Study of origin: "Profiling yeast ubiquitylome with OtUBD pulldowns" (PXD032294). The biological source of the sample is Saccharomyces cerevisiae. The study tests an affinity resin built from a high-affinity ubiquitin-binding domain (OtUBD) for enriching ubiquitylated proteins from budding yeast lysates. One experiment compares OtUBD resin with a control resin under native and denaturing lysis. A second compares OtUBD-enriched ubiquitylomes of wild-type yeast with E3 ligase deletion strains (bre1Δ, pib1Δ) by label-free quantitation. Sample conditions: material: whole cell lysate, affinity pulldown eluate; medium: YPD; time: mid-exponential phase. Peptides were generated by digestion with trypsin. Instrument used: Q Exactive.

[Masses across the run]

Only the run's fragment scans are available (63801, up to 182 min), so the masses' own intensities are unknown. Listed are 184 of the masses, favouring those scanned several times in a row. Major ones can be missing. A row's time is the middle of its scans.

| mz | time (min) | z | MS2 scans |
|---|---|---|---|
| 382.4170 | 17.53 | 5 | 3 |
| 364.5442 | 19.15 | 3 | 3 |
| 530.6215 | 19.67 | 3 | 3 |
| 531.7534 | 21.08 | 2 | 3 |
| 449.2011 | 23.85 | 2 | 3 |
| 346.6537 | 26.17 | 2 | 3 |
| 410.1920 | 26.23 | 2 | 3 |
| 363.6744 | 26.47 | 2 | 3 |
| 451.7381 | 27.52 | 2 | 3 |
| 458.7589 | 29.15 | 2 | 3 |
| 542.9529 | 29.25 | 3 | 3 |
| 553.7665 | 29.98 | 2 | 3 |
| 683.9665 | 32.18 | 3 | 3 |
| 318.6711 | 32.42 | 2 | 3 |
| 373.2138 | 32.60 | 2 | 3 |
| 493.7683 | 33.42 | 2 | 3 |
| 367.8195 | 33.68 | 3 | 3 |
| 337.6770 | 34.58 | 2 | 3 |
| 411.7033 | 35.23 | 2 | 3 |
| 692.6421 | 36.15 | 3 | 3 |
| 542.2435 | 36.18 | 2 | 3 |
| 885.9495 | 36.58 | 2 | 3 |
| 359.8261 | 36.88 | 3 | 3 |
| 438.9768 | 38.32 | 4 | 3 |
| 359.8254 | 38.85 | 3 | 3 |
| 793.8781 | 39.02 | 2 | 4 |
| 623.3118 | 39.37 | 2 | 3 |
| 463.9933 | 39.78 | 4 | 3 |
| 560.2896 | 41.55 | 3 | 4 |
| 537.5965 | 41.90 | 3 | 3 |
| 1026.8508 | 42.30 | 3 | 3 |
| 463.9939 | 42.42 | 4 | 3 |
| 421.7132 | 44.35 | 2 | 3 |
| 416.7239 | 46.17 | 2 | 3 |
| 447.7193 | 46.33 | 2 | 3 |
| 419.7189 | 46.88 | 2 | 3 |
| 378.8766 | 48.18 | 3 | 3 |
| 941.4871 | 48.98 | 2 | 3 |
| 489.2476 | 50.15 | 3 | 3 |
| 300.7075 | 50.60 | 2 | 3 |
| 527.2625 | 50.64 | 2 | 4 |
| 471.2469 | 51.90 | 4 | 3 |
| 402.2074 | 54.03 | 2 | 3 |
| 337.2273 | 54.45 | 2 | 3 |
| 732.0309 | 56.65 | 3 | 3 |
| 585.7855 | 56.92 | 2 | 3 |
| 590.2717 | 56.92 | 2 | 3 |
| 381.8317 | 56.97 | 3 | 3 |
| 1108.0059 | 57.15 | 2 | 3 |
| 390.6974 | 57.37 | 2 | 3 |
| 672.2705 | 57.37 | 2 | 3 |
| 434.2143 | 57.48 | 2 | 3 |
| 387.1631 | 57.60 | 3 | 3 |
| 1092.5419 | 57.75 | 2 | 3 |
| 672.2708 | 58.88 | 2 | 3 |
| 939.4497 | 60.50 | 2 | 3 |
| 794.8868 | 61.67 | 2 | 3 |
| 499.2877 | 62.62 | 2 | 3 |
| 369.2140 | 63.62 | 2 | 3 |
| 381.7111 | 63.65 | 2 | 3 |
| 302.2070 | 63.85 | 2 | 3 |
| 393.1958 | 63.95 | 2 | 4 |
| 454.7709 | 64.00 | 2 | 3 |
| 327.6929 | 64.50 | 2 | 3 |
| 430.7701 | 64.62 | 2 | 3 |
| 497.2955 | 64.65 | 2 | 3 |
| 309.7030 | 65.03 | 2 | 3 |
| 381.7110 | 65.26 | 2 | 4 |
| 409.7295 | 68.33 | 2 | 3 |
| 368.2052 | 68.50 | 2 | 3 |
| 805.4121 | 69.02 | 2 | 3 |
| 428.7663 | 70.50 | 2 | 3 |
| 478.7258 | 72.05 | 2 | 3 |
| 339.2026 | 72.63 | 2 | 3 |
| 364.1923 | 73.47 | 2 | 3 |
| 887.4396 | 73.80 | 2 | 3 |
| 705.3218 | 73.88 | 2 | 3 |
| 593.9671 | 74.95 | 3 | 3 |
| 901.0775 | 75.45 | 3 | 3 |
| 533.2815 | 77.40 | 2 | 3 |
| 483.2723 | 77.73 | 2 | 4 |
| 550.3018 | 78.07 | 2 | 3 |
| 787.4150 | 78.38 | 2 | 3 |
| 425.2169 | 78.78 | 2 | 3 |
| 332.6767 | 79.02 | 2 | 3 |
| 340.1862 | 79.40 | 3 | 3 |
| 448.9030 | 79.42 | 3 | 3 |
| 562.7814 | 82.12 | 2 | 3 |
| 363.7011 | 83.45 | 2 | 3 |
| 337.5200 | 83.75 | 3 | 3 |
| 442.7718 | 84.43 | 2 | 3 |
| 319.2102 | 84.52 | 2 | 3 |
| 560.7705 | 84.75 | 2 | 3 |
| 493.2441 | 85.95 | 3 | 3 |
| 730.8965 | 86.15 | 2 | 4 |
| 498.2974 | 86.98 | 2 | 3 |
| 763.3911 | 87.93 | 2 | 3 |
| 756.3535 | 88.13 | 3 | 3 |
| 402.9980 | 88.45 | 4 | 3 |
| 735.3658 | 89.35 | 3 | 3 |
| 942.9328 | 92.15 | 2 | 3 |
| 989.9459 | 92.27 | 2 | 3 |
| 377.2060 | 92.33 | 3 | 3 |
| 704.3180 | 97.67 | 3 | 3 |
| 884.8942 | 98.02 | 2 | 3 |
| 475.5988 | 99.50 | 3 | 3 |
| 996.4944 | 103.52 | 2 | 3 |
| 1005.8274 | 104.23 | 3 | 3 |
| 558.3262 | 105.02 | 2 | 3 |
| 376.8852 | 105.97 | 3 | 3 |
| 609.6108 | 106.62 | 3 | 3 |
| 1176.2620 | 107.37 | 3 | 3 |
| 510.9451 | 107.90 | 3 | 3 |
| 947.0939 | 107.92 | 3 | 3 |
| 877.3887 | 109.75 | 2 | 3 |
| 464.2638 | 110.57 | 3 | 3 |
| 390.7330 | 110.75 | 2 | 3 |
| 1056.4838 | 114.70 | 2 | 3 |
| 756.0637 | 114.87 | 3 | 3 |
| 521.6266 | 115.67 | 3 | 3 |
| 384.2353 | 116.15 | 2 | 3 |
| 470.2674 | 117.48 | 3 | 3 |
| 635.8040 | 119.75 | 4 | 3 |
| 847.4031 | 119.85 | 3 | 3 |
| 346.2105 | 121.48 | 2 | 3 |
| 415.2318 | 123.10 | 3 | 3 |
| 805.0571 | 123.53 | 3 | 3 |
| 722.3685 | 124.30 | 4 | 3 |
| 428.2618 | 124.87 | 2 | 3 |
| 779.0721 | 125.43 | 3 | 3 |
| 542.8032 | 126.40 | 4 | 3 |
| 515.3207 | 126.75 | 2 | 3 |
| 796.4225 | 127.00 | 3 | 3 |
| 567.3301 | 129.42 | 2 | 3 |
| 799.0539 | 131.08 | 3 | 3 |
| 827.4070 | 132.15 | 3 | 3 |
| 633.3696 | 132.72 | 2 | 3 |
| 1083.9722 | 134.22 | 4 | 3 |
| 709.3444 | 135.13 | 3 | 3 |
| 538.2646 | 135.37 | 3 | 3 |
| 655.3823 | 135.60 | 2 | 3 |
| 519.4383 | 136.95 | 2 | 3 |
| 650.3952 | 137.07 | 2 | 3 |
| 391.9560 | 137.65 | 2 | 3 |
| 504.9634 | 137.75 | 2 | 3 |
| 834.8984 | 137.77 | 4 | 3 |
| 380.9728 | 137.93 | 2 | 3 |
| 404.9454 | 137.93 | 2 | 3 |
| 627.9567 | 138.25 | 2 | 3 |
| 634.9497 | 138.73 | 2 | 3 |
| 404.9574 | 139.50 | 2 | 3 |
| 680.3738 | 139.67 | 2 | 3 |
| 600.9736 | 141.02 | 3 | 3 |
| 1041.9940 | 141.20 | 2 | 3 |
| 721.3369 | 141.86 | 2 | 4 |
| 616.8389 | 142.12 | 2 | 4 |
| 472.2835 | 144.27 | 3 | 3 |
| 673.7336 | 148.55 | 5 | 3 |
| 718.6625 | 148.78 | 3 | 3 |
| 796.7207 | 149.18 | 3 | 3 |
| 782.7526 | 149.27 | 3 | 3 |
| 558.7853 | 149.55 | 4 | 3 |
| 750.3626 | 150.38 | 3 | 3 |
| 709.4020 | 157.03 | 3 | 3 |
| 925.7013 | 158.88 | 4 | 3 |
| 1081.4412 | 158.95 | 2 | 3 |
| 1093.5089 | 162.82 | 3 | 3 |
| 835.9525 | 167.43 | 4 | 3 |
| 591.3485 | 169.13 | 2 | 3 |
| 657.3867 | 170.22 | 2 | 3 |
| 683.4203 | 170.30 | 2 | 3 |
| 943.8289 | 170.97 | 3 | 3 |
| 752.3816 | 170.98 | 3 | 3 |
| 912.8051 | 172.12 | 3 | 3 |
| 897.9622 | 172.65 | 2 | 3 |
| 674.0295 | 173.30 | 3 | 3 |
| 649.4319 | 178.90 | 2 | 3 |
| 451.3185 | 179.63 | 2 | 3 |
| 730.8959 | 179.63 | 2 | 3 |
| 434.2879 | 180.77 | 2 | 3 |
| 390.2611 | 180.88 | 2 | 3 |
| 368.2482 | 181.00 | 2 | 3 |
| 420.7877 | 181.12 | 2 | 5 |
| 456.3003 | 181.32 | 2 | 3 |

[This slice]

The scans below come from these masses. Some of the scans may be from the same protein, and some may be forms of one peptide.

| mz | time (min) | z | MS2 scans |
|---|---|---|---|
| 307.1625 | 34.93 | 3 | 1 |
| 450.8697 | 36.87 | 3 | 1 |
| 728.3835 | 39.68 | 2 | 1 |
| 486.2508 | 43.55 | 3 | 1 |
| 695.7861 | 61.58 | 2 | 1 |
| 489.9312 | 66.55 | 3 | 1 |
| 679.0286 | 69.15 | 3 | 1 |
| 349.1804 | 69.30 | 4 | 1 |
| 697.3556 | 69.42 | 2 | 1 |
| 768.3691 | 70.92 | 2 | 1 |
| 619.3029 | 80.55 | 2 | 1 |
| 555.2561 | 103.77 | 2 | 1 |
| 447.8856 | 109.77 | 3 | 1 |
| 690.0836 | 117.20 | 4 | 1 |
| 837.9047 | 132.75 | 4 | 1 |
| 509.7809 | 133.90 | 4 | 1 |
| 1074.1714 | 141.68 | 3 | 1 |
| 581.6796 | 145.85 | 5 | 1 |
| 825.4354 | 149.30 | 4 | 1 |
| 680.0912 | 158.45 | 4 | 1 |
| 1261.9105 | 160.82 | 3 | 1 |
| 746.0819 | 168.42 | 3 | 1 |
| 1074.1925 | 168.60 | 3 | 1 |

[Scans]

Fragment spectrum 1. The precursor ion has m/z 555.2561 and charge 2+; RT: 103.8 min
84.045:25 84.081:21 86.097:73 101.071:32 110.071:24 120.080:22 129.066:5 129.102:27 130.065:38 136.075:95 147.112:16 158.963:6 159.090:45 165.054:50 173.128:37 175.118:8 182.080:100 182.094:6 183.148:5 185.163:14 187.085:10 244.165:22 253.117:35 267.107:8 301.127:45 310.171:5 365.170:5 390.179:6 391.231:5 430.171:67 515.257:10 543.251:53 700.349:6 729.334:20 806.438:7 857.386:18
Ranked matches:
1. YHEIWQAY - 0.99
Fragment assignments:
  182.08 y1+
  253.12 y2+
  301.13 b2+
  430.17 b3+
  543.25 b4+
  729.33 b5+
  365.17 b5++
  857.39 b6+
  515.26 a4+
  267.11 internal HE
  84.05 imm(E-H2O)
  86.10 imm(L/I)
  101.07 imm(Q)
  110.07 imm(H)
  136.08 imm(Y)
  159.09 imm(W)

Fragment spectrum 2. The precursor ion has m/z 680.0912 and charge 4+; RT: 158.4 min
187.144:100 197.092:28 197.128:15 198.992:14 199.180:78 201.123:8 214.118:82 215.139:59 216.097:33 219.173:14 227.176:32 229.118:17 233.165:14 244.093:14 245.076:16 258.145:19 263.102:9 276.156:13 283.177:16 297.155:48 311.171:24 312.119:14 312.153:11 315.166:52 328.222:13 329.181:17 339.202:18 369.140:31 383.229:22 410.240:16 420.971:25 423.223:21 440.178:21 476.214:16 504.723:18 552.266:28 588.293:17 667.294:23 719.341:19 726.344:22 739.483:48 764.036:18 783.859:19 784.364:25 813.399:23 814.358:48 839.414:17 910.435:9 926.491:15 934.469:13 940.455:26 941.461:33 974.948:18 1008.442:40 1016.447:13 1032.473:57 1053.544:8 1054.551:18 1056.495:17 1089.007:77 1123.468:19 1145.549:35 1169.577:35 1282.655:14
Ranked matches:
1. VNTLILDEADRLLQDGHFDEFEK - 0.99
Fragment assignments:
  276.16 y2+
  423.22 y3+
  552.27 y4+
  667.29 y5+
  814.36 y6+
  476.21 y7++
  1008.44 y8+
  504.72 y8++
  1123.47 y9+
  910.44 y15++
  974.95 y16++
  1032.47 y17++
  1089.01 y18++
  726.34 y18+++
  1145.55 y19++
  764.04 y19+++
  214.12 b2+
  315.17 b3+
  258.15 y2-H2O+
  197.09 b2-NH3+
  297.16 b3-H2O+
  410.24 b4-H2O+
  187.14 internal TL-CO
  197.13 internal TL-H2O
  199.18 internal LI-CO
  201.12 internal LD-CO
  215.14 internal TL
  216.10 internal NT
  227.18 internal LI
  229.12 internal LD
  244.09 internal QD
  245.08 internal DE
  263.10 internal FD
  311.17 internal NTL-H2O
  328.22 internal TLI
  329.18 internal NTL

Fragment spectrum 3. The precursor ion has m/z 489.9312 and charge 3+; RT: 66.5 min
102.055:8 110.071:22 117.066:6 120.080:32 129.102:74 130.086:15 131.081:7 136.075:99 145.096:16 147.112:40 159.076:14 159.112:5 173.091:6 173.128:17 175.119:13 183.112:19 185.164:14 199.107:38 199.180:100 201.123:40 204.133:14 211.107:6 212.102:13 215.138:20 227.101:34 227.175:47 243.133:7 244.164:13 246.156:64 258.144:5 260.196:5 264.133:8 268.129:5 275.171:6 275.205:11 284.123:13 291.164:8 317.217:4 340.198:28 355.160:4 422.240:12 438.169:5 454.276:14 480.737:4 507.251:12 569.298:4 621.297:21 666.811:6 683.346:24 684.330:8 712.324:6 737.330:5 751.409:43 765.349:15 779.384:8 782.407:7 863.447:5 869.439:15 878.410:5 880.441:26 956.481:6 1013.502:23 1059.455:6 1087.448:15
Ranked matches:
1. ILEVGSSVNDHAVK - 0.99
Fragment assignments:
  147.11 y1+
  317.22 y3+
  159.11 y3++
  454.28 y4+
  569.30 y5+
  683.35 y6+
  782.41 y7+
  869.44 y8+
  956.48 y9+
  1013.50 y10+
  507.25 y10++
  227.18 b2+
  129.10 y1-H2O+
  130.09 y1-NH3+
  199.18 a2+
  438.17 internal NDHA
  102.06 imm(E)
  110.07 imm(H)

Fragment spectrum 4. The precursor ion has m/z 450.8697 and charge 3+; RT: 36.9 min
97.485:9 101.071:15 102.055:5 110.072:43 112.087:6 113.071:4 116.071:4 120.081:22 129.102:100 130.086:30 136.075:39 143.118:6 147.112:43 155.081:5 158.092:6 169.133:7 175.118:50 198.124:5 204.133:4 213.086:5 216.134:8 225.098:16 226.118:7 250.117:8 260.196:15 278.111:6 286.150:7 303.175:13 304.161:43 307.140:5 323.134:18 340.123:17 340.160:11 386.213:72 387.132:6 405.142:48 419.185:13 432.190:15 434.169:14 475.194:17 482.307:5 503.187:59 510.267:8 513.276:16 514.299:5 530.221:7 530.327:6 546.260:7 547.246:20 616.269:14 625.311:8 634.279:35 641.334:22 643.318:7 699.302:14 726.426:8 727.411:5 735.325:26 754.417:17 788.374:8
Ranked matches:
1. HSDYITSQDER - 0.99
Fragment assignments:
  175.12 y1+
  304.16 y2+
  419.19 y3+
  547.25 y4+
  634.28 y5+
  735.33 y6+
  225.10 b2+
  340.12 b3+
  503.19 b4+
  616.27 b5+
  158.09 y1-NH3+
  286.15 y2-H2O+
  530.22 y4-NH3+
  699.30 b6-H2O+
  475.19 a4+
  101.07 imm(Q)
  102.06 imm(E)
  110.07 imm(H)
  112.09 imm(R-NH3)
  136.08 imm(Y)

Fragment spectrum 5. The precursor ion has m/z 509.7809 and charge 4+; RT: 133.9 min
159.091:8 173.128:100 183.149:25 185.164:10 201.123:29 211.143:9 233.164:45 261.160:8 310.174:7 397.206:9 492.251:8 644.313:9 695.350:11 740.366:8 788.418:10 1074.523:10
Ranked matches:
1. TVLFPIKYHEIWQAYK - 0.90
Fragment assignments:
  310.17 y2+
  695.35 y5+
  788.42 y12++
  201.12 b2+
  173.13 a2+
  183.15 internal PI-CO
  211.14 internal PI
  233.16 internal LF-CO
  261.16 internal LF
  159.09 imm(W)

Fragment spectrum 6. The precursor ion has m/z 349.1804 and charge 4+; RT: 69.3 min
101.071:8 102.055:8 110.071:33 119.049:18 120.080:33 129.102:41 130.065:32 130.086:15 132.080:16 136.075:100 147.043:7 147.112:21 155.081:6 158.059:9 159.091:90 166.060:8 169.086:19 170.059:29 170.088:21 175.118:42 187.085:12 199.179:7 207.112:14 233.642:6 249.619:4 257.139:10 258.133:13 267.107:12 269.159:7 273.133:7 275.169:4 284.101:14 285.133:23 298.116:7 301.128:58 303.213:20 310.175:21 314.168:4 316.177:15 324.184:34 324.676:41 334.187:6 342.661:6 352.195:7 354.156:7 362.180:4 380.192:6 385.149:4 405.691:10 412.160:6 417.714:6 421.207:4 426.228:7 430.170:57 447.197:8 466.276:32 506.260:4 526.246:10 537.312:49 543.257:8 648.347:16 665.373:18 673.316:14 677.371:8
Compared with scan 1, this peptide measures about 284.19 Da heavier. Shared peaks include that scan's b2+, b3+ and b4+. Shifted by that mass: scan 1's y1+ to 466.28 (y3+ here), y2+ to 537.31 (y4+ here).
Ranked matches:
1. YHEIWQAYKR - 0.99
Fragment assignments:
  175.12 y1+
  303.21 y2+
  466.28 y3+
  233.64 y3++
  537.31 y4+
  269.16 y4++
  665.37 y5+
  426.23 y6++
  301.13 b2+
  430.17 b3+
  543.26 b4+
  648.35 y5-NH3+
  324.68 y5-NH3++
  417.71 y6-NH3++
  412.16 b3-H2O+
  273.13 a2+
  267.11 internal HE
  362.18 internal HEI-H2O
  380.19 internal HEI
  101.07 imm(Q)
  102.06 imm(E)
  110.07 imm(H)
  136.08 imm(Y)
  159.09 imm(W)

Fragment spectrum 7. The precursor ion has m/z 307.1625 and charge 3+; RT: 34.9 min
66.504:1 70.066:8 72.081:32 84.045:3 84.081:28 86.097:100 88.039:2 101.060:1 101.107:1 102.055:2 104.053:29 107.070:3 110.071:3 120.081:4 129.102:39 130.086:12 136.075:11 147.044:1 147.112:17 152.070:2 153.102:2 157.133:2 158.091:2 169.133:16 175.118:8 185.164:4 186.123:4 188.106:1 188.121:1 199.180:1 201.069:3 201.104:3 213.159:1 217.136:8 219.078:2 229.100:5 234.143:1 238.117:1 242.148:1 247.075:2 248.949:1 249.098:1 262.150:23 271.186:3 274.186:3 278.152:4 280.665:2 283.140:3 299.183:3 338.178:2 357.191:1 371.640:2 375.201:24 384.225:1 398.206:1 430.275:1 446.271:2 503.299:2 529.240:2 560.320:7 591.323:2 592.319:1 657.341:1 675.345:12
Ranked matches:
1. KDDNWLK via the M+1 peak - 0.45
Fragment assignments:
  147.11 y1+
  446.27 y3+
  560.32 y4+
  280.67 y4++
  675.35 y5+
  338.18 y5++
  129.10 y1-H2O+
  130.09 y1-NH3+
  657.34 y5-H2O+
  101.11 a1+
  529.24 internal DNWL
  84.08 imm(K-NH3)
  86.10 imm(L/I)
  88.04 imm(D)

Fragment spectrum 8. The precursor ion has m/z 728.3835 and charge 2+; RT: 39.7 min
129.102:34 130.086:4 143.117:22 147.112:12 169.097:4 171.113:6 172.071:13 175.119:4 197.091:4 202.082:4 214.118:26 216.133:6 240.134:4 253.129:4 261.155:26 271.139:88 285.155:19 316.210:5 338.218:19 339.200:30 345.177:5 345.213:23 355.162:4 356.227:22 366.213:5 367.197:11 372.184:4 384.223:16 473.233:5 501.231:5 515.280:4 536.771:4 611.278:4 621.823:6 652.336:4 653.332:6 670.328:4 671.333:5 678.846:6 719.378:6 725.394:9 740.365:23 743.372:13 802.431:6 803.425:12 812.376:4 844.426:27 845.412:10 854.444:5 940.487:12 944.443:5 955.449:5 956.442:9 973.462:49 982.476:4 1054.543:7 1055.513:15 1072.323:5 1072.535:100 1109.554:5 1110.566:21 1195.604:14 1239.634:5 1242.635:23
Ranked matches:
1. VNGIVETNRPDNK - 0.99
Fragment assignments:
  147.11 y1+
  261.16 y2+
  473.23 y4+
  743.37 y6+
  844.43 y7+
  973.46 y8+
  1072.54 y9+
  536.77 y9++
  1242.64 y11+
  621.82 y11++
  678.85 y12++
  214.12 b2+
  271.14 b3+
  384.22 b4+
  1195.60 b11+
  129.10 y1-H2O+
  130.09 y1-NH3+
  955.45 y8-H2O+
  956.44 y8-NH3+
  1055.51 y9-NH3+
  670.33 y12-NH3++
  197.09 b2-NH3+
  253.13 b3-H2O+
  366.21 b4-H2O+
  367.20 b4-NH3+
  356.23 a4+
  719.38 parent-H2O++
  143.12 internal GI-CO
  171.11 internal GI
  172.07 internal NG
  285.16 internal NGI
Likely co-fragmented peptide: SKEGLHGTLGEPTK [z=2] - b2+ 216.13, b3+ 345.18, y3+ 345.21, b5+ 515.28, b6+ 652.34, y8+ 802.43, b11+ 1109.55

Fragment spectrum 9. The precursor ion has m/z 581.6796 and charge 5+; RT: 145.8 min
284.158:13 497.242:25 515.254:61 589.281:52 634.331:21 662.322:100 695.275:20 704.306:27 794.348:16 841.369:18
Ranked matches:
1. RAEASFWTAEEIDLSKDIHDWNNR via the M+1 peak - 0.60
Fragment assignments:
  589.28 y4+
  704.31 y5+
  841.37 y6+
  515.25 b5+
  662.32 b6+
  497.24 b5-H2O+
  634.33 a6+

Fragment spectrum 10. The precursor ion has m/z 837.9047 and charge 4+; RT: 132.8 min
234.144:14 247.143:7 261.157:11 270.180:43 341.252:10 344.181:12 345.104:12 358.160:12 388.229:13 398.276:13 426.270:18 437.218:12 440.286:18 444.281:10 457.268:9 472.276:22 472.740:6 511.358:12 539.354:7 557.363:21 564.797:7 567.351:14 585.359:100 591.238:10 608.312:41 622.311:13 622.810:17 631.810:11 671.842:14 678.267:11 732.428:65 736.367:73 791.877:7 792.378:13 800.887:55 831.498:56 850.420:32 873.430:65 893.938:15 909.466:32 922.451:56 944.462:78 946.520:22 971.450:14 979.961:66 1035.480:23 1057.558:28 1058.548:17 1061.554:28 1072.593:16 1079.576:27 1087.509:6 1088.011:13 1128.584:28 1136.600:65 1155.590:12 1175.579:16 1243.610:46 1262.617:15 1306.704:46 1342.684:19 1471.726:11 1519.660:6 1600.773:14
Ranked matches:
1. KTELIFVDDNSQDGSVEEVDALAHQGYNVR - 0.99
Fragment assignments:
  388.23 y3+
  608.31 y5+
  736.37 y6+
  873.43 y7+
  437.22 y7++
  944.46 y8+
  472.74 y8++
  1057.56 y9+
  1128.58 y10+
  564.80 y10++
  1243.61 y11+
  622.31 y11++
  1342.68 y12+
  671.84 y12++
  1471.73 y13+
  1600.77 y14+
  800.89 y14++
  850.42 y15++
  893.94 y16++
  922.45 y17++
  979.96 y18++
  1087.51 y20++
  472.28 b4+
  585.36 b5+
  732.43 b6+
  831.50 b7+
  946.52 b8+
  1061.55 b9+
  1175.58 b10+
  1262.62 b11+
  631.81 b11++
  791.88 y14-H2O++
  792.38 y14-NH3++
  971.45 y18-NH3++
  1035.48 y19-NH3++
  567.35 b5-H2O+
  622.81 b11-H2O++
  444.28 a4+
  557.36 a5+
  247.14 internal FV
  261.16 internal IF
  344.18 internal TEL
  345.10 internal DDN
  358.16 internal VEE
  1088.01 y20++ isotope

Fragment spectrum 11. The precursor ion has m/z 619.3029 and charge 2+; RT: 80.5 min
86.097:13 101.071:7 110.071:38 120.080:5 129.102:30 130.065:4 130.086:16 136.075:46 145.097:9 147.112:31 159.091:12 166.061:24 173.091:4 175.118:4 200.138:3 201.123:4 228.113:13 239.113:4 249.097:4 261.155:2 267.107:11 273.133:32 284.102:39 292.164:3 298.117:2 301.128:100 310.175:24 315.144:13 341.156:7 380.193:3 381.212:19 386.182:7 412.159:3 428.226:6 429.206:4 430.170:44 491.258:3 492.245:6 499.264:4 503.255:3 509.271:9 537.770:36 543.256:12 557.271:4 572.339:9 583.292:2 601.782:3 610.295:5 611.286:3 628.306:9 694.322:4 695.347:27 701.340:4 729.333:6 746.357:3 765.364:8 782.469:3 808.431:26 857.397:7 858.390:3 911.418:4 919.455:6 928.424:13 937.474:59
Compared with scan 1, the neutral mass is about 128.09 Da heavier. The peaks in common include scan 1's b2+, b3+, b4+, b5+ and b6+. Moved by the same mass: scan 1's y1+ to 310.18 (y2+ here), y2+ to 381.21 (y3+ here).
Ranked matches:
1. YHEIWQAYK - 0.99
Fragment assignments:
  147.11 y1+
  310.18 y2+
  381.21 y3+
  509.27 y4+
  695.35 y5+
  808.43 y6+
  937.47 y7+
  537.77 y8++
  301.13 b2+
  430.17 b3+
  543.26 b4+
  729.33 b5+
  857.40 b6+
  928.42 b7+
  129.10 y1-H2O+
  130.09 y1-NH3+
  292.16 y2-H2O+
  491.26 y4-H2O+
  492.25 y4-NH3+
  919.46 y7-H2O+
  412.16 b3-H2O+
  273.13 a2+
  701.34 a5+
  610.30 parent-H2O++
  239.11 internal HE-CO
  249.10 internal HE-H2O
  267.11 internal HE
  315.14 internal WQ
  380.19 internal HEI
  386.18 internal WQA
  428.23 internal IWQ
  499.26 internal IWQA
  557.27 internal EIWQ
  86.10 imm(L/I)
  101.07 imm(Q)
  110.07 imm(H)
  136.08 imm(Y)
  159.09 imm(W)

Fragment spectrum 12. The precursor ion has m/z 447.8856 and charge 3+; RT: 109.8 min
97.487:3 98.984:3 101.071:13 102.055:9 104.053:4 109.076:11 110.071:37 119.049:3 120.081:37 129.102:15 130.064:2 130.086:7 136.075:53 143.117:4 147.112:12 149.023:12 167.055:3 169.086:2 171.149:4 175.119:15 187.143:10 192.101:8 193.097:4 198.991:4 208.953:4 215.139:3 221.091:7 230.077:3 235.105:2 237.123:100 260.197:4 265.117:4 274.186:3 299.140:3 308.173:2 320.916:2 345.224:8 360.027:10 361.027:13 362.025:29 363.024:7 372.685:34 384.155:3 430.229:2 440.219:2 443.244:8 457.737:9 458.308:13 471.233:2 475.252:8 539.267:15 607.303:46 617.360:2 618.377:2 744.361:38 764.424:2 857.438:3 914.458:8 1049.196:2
Ranked matches:
1. TYYGIHC[+45.9877]LAVR - 0.99
Fragment assignments:
  175.12 y1+
  274.19 y2+
  345.22 y3+
  458.31 y4+
  607.30 y5+
  744.36 y6+
  372.69 y6++
  857.44 y7+
  914.46 y8+
  457.74 y8++
  539.27 y9++
  265.12 b2+
  237.12 a2+
  193.10 internal YG-CO
  221.09 internal YG
  308.17 internal GIH
  384.16 internal YYG
  471.23 internal YGIH
  110.07 imm(H)
  136.08 imm(Y)

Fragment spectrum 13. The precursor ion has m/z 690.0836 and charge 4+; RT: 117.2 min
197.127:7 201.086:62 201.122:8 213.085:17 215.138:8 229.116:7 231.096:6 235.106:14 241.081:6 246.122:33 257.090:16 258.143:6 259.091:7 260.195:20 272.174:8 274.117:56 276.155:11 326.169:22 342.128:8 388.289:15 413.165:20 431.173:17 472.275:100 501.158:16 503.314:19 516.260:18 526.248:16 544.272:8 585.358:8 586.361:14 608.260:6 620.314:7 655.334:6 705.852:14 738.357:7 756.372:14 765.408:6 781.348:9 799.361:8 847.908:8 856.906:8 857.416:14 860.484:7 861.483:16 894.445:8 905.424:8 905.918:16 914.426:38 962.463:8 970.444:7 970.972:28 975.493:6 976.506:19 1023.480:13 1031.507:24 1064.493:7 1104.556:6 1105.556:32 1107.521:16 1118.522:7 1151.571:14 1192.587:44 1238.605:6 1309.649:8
Ranked matches:
1. AEETISWLDSNTTASKEEFDDKLK - 0.99
Fragment assignments:
  260.20 y2+
  388.29 y3+
  503.31 y4+
  765.41 y6+
  894.45 y7+
  1023.48 y8+
  1151.57 y9+
  1238.61 y10+
  1309.65 y11+
  655.33 y11++
  705.85 y12++
  756.37 y13++
  856.91 y15++
  914.43 y16++
  970.97 y17++
  1107.52 y19++
  201.09 b2+
  431.17 b4+
  847.91 y15-H2O++
  905.42 y16-H2O++
  905.92 y16-NH3++
  962.46 y17-NH3++
  413.17 b4-H2O+
  526.25 b5-H2O+
  799.36 b7-H2O+

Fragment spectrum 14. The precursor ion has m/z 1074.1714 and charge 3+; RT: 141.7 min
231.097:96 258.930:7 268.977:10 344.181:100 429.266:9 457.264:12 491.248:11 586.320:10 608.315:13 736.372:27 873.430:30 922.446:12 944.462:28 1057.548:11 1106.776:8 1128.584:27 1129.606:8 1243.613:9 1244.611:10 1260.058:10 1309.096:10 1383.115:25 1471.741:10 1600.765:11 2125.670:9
Relative to scan 10, this peptide measures about 128.10 Da lighter. Shared peaks include scan 10's y6+, y7+, y8+, y9+, y10+, y11+, y14+ and y17++. Shifted by that mass: that scan's b4+ to 344.18 (b3+ here), b5+ to 457.26 (b4+ here).
Ranked matches:
1. TELIFVDDNSQDGSVEEVDALAHQGYNVR - 0.99
Fragment assignments:
  608.32 y5+
  736.37 y6+
  873.43 y7+
  944.46 y8+
  1057.55 y9+
  1128.58 y10+
  1243.61 y11+
  1600.77 y14+
  922.45 y17++
  1309.10 y24++
  231.10 b2+
  344.18 b3+
  457.26 b4+
  586.32 b5-H2O+
  429.27 a4+
  1244.61 y11+ isotope

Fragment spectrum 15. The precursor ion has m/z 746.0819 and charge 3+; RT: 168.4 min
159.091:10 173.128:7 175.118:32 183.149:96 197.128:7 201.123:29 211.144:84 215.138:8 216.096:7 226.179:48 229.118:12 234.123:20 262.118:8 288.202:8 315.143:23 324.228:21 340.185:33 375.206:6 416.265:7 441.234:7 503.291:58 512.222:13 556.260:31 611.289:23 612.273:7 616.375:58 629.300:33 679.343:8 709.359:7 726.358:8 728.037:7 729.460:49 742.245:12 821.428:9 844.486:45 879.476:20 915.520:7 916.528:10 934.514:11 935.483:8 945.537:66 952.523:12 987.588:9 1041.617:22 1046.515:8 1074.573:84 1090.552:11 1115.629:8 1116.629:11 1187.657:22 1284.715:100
Ranked matches:
1. WQNTVPLLPIETDILSQLR - 0.99
Fragment assignments:
  175.12 y1+
  288.20 y2+
  416.27 y3+
  503.29 y4+
  616.38 y5+
  729.46 y6+
  844.49 y7+
  945.54 y8+
  1074.57 y9+
  1187.66 y10+
  1284.72 y11+
  315.14 b2+
  629.30 b5+
  726.36 b6+
  952.52 b8+
  512.22 b4-H2O+
  611.29 b5-H2O+
  612.27 b5-NH3+
  821.43 b7-H2O+
  934.51 b8-H2O+
  935.48 b8-NH3+
  173.13 internal TV-CO
  183.15 internal PL-CO
  197.13 internal VP
  201.12 internal TV
  211.14 internal PL
  216.10 internal NT
  229.12 internal DI
  324.23 internal PLL
  340.19 internal PIE
  441.23 internal PIET
  556.26 internal PIETD
  159.09 imm(W)

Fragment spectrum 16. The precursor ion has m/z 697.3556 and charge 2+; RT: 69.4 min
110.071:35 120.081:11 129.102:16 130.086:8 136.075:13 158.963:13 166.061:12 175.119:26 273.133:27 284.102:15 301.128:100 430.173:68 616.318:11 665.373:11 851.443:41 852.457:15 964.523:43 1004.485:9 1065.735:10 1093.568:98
The same neutral mass as scan 6, at another charge and at about the same time. The peaks in common include that scan's b2+, b3+, y1+ and y5+.
Ranked matches:
1. YHEIWQAYKR - 0.99
Fragment assignments:
  175.12 y1+
  665.37 y5+
  851.44 y6+
  964.52 y7+
  1093.57 y8+
  301.13 b2+
  430.17 b3+
  273.13 a2+
  110.07 imm(H)
  136.08 imm(Y)

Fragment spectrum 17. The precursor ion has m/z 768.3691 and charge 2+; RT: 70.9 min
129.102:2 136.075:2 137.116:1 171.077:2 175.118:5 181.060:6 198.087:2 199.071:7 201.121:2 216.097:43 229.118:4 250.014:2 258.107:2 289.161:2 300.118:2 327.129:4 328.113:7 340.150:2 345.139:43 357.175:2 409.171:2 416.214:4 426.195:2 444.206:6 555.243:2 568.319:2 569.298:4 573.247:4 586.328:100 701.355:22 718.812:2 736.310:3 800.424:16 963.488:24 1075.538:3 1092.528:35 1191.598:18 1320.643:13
Ranked matches:
1. SQEVEYVDPTVNR - 0.99
Fragment assignments:
  175.12 y1+
  289.16 y2+
  586.33 y5+
  701.36 y6+
  800.42 y7+
  963.49 y8+
  1092.53 y9+
  1191.60 y10+
  1320.64 y11+
  216.10 b2+
  345.14 b3+
  444.21 b4+
  573.25 b5+
  736.31 b6+
  568.32 y5-H2O+
  569.30 y5-NH3+
  198.09 b2-H2O+
  199.07 b2-NH3+
  327.13 b3-H2O+
  328.11 b3-NH3+
  426.20 b4-H2O+
  555.24 b5-H2O+
  416.21 a4+
  201.12 internal TV
  229.12 internal EV
  258.11 internal QE
  357.18 internal QEV
  136.08 imm(Y)

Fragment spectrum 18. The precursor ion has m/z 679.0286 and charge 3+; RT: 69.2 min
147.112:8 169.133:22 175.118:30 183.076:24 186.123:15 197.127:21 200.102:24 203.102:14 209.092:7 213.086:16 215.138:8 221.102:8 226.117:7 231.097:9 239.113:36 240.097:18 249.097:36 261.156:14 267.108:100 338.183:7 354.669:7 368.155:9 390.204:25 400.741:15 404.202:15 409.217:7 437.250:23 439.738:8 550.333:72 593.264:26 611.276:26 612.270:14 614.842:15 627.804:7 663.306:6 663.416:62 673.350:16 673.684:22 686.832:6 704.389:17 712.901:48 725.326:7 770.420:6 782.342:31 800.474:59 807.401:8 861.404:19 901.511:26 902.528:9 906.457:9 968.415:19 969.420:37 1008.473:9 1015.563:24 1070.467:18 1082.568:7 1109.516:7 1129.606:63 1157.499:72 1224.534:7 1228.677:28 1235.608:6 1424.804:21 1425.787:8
Ranked matches:
1. HETKDPVVNNTHIIVYR - 0.99
Fragment assignments:
  175.12 y1+
  338.18 y2+
  437.25 y3+
  550.33 y4+
  663.42 y5+
  800.47 y6+
  400.74 y6++
  1015.56 y8+
  1129.61 y9+
  1228.68 y10+
  614.84 y10++
  1424.80 y12+
  712.90 y12++
  770.42 y13++
  267.11 b2+
  368.16 b3+
  611.28 b5+
  354.67 b6++
  807.40 b7+
  404.20 b7++
  906.46 b8+
  1235.61 b11+
  686.83 b12++
  704.39 y12-NH3++
  249.10 b2-H2O+
  593.26 b5-H2O+
  239.11 a2+
  673.35 parent-NH3+++
  169.13 internal PV-CO
  197.13 internal PV
  203.10 internal ET-CO
  213.09 internal DP
  231.10 internal ET
  673.68 parent-NH3+++ isotope

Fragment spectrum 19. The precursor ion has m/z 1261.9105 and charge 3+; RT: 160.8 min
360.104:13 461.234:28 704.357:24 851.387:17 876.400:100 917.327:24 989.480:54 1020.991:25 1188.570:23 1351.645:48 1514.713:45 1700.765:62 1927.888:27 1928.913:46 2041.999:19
Ranked matches:
1. LEEDDEGELEQAQAWINLGEYYAQIGDKDNAEK - 0.90
Fragment assignments:
  461.23 y4+
  704.36 y6+
  876.40 y8+
  989.48 y9+
  1188.57 y11+
  1351.65 y12+
  1514.71 y13+
  1700.77 y15+
  1927.89 y17+
  1020.99 y18++
  917.33 b8+
  360.10 internal EDD

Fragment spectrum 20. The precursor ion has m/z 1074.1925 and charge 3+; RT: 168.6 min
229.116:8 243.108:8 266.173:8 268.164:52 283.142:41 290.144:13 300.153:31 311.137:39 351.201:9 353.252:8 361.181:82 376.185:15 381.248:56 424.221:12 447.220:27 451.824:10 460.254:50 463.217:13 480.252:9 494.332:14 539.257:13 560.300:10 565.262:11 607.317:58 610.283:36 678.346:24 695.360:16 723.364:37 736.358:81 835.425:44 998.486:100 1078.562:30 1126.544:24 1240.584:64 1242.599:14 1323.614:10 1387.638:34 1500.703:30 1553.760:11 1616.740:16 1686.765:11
Ranked matches:
1. YFLDALPVALLGM[+15.9949]NADLM[+15.9949]NQYVEFVADR - 0.99
Fragment assignments:
  290.14 y2+
  361.18 y3+
  460.25 y4+
  607.32 y5+
  736.36 y6+
  835.43 y7+
  998.49 y8+
  1126.54 y9+
  1240.58 y10+
  1500.70 y12+
  1686.77 y14+
  311.14 b2+
  424.22 b3+
  610.28 b5+
  723.36 b6+
  283.14 a2+
  229.12 internal LD
  243.11 internal NQ
  268.16 internal PVA
  300.15 internal LDA
  376.19 internal FLD
  381.25 internal ALPV
  447.22 internal FLDA
  494.33 internal PVALL

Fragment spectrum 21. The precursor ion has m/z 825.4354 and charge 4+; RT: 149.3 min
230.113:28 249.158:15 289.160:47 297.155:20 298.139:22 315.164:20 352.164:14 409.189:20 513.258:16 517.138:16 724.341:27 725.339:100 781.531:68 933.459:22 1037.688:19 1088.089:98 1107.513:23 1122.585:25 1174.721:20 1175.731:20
Ranked matches:
1. GFFGLSSNNSISSNNEQDILHQKPAIIVLR - 0.60
Fragment assignments:
  781.53 y7+
  1037.69 y9+
  1174.72 y10+
  1088.09 y19++
  352.16 b3+
  409.19 b4+
  1107.51 b11-NH3+
  297.16 internal NSI-H2O
  315.16 internal NSI
  1175.73 y10+ isotope

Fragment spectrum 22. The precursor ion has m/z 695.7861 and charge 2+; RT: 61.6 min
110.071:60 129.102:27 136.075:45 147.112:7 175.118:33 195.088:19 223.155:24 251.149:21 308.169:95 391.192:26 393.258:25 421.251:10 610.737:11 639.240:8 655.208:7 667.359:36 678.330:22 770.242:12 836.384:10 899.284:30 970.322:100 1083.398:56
Ranked matches:
1. IGHLAEDC[+45.9877]DSER - 0.90
Fragment assignments:
  175.12 y1+
  391.19 y3+
  655.21 y5+
  770.24 y6+
  899.28 y7+
  970.32 y8+
  1083.40 y9+
  610.74 y10++
  639.24 y11++
  308.17 b3+
  421.25 b4+
  393.26 a4+
  195.09 internal GH
  223.16 internal HL-CO
  251.15 internal HL
  110.07 imm(H)

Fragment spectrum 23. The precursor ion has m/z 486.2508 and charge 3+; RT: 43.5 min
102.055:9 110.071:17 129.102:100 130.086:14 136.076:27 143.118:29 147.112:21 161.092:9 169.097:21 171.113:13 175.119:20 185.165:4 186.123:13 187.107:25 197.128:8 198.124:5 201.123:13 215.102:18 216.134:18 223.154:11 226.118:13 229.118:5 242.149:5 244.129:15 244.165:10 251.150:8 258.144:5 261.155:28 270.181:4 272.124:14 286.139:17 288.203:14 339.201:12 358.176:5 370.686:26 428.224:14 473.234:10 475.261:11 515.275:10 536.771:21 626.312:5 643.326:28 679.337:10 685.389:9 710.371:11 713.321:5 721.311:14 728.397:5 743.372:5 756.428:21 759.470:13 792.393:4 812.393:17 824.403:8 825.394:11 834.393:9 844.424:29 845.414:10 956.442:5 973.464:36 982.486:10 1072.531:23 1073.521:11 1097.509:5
Against scan 8, the neutral mass is about 0.98 Da heavier. The peaks in common include scan 8's y1+, y2+, y4+, y6+, y7+, y8+, y9+ and y9++. Shifted by that mass, divided by the ion's charge: scan 8's b2+ to 215.10, b3+ to 272.12, y12++ to 679.34.
Ranked matches:
1. VN[+0.9840]GIVETNRPDNK - 0.99
Fragment assignments:
  147.11 y1+
  261.16 y2+
  473.23 y4+
  743.37 y6+
  844.42 y7+
  973.46 y8+
  1072.53 y9+
  536.77 y9++
  679.34 y12++
  215.10 b2+
  272.12 b3+
  129.10 y1-H2O+
  130.09 y1-NH3+
  956.44 y8-NH3+
  187.11 a2+
  244.13 a3+
  270.18 internal GIV
  286.14 internal N[+0.9840]GI
  102.06 imm(E)

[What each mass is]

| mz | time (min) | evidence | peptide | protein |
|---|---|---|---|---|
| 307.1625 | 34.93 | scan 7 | KDDNWLK via the M+1 peak (only a guess) | MAK5, if the peptide is right |
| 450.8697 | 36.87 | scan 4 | HSDYITSQDER | KTI12 |
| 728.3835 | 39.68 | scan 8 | VNGIVETNRPDNK | RPN7 |
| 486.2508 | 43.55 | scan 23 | VN[+0.9840]GIVETNRPDNK | RPN7 |
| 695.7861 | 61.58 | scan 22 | IGHLAEDC[+45.9877]DSER | GIS2 |
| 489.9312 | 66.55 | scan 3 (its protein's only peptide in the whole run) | ILEVGSSVNDHAVK | YLR225C (rests on one peptide) |
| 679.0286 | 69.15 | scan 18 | HETKDPVVNNTHIIVYR | PHO86 |
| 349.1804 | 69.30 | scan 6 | YHEIWQAYKR | RNR2 |
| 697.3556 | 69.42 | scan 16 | YHEIWQAYKR | RNR2 |
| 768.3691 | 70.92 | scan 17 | SQEVEYVDPTVNR | RPN7 |
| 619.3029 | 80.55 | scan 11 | YHEIWQAYK | RNR2 |
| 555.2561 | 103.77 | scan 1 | YHEIWQAY | RNR2 |
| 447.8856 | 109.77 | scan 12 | TYYGIHC[+45.9877]LAVR | RPN7 |
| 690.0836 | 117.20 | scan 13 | AEETISWLDSNTTASKEEFDDKLK | SSA1 |
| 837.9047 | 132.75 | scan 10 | KTELIFVDDNSQDGSVEEVDALAHQGYNVR | DPM1 |
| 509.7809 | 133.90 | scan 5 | TVLFPIKYHEIWQAYK | RNR2 |
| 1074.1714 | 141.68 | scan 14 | TELIFVDDNSQDGSVEEVDALAHQGYNVR | DPM1 |
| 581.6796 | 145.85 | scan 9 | RAEASFWTAEEIDLSKDIHDWNNR via the M+1 peak (uncertain) | RNR2, if the peptide is right |
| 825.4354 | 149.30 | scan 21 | GFFGLSSNNSISSNNEQDILHQKPAIIVLR (uncertain) | WHI2, if the peptide is right |
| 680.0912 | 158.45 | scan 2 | VNTLILDEADRLLQDGHFDEFEK | MAK5 |
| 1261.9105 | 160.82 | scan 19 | LEEDDEGELEQAQAWINLGEYYAQIGDKDNAEK | RPN7 |
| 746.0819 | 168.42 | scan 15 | WQNTVPLLPIETDILSQLR | MAK5 |
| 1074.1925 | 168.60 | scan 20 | YFLDALPVALLGM[+15.9949]NADLM[+15.9949]NQYVEFVADR | RNR2 |

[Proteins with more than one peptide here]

- Scans 1, 5, 6, 11, 16 and 20: 5 peptides of Ribonucleoside-diphosphate reductase small chain 1 (RNR2, P09938). These scans cover residues 86-102 and 310-337 of its 399 residues. Scan 9 may belong here too.
- Scans 2 and 15: 2 peptides of ATP-dependent RNA helicase MAK5 (MAK5, P38112). These scans cover residues 327-349 and 621-639 of its 773 residues. Scan 7 may belong here too.
- Scans 8, 12, 17, 19 and 23: 4 peptides of 26S proteasome regulatory subunit RPN7 (RPN7, Q06103). These scans cover residues 8-20, 120-152, 212-222 and 384-396 of its 429 residues.
- Scans 10 and 14: 2 peptides of Dolichol-phosphate mannosyltransferase (DPM1, P14020). These scans cover residues 36-65 of its 267 residues.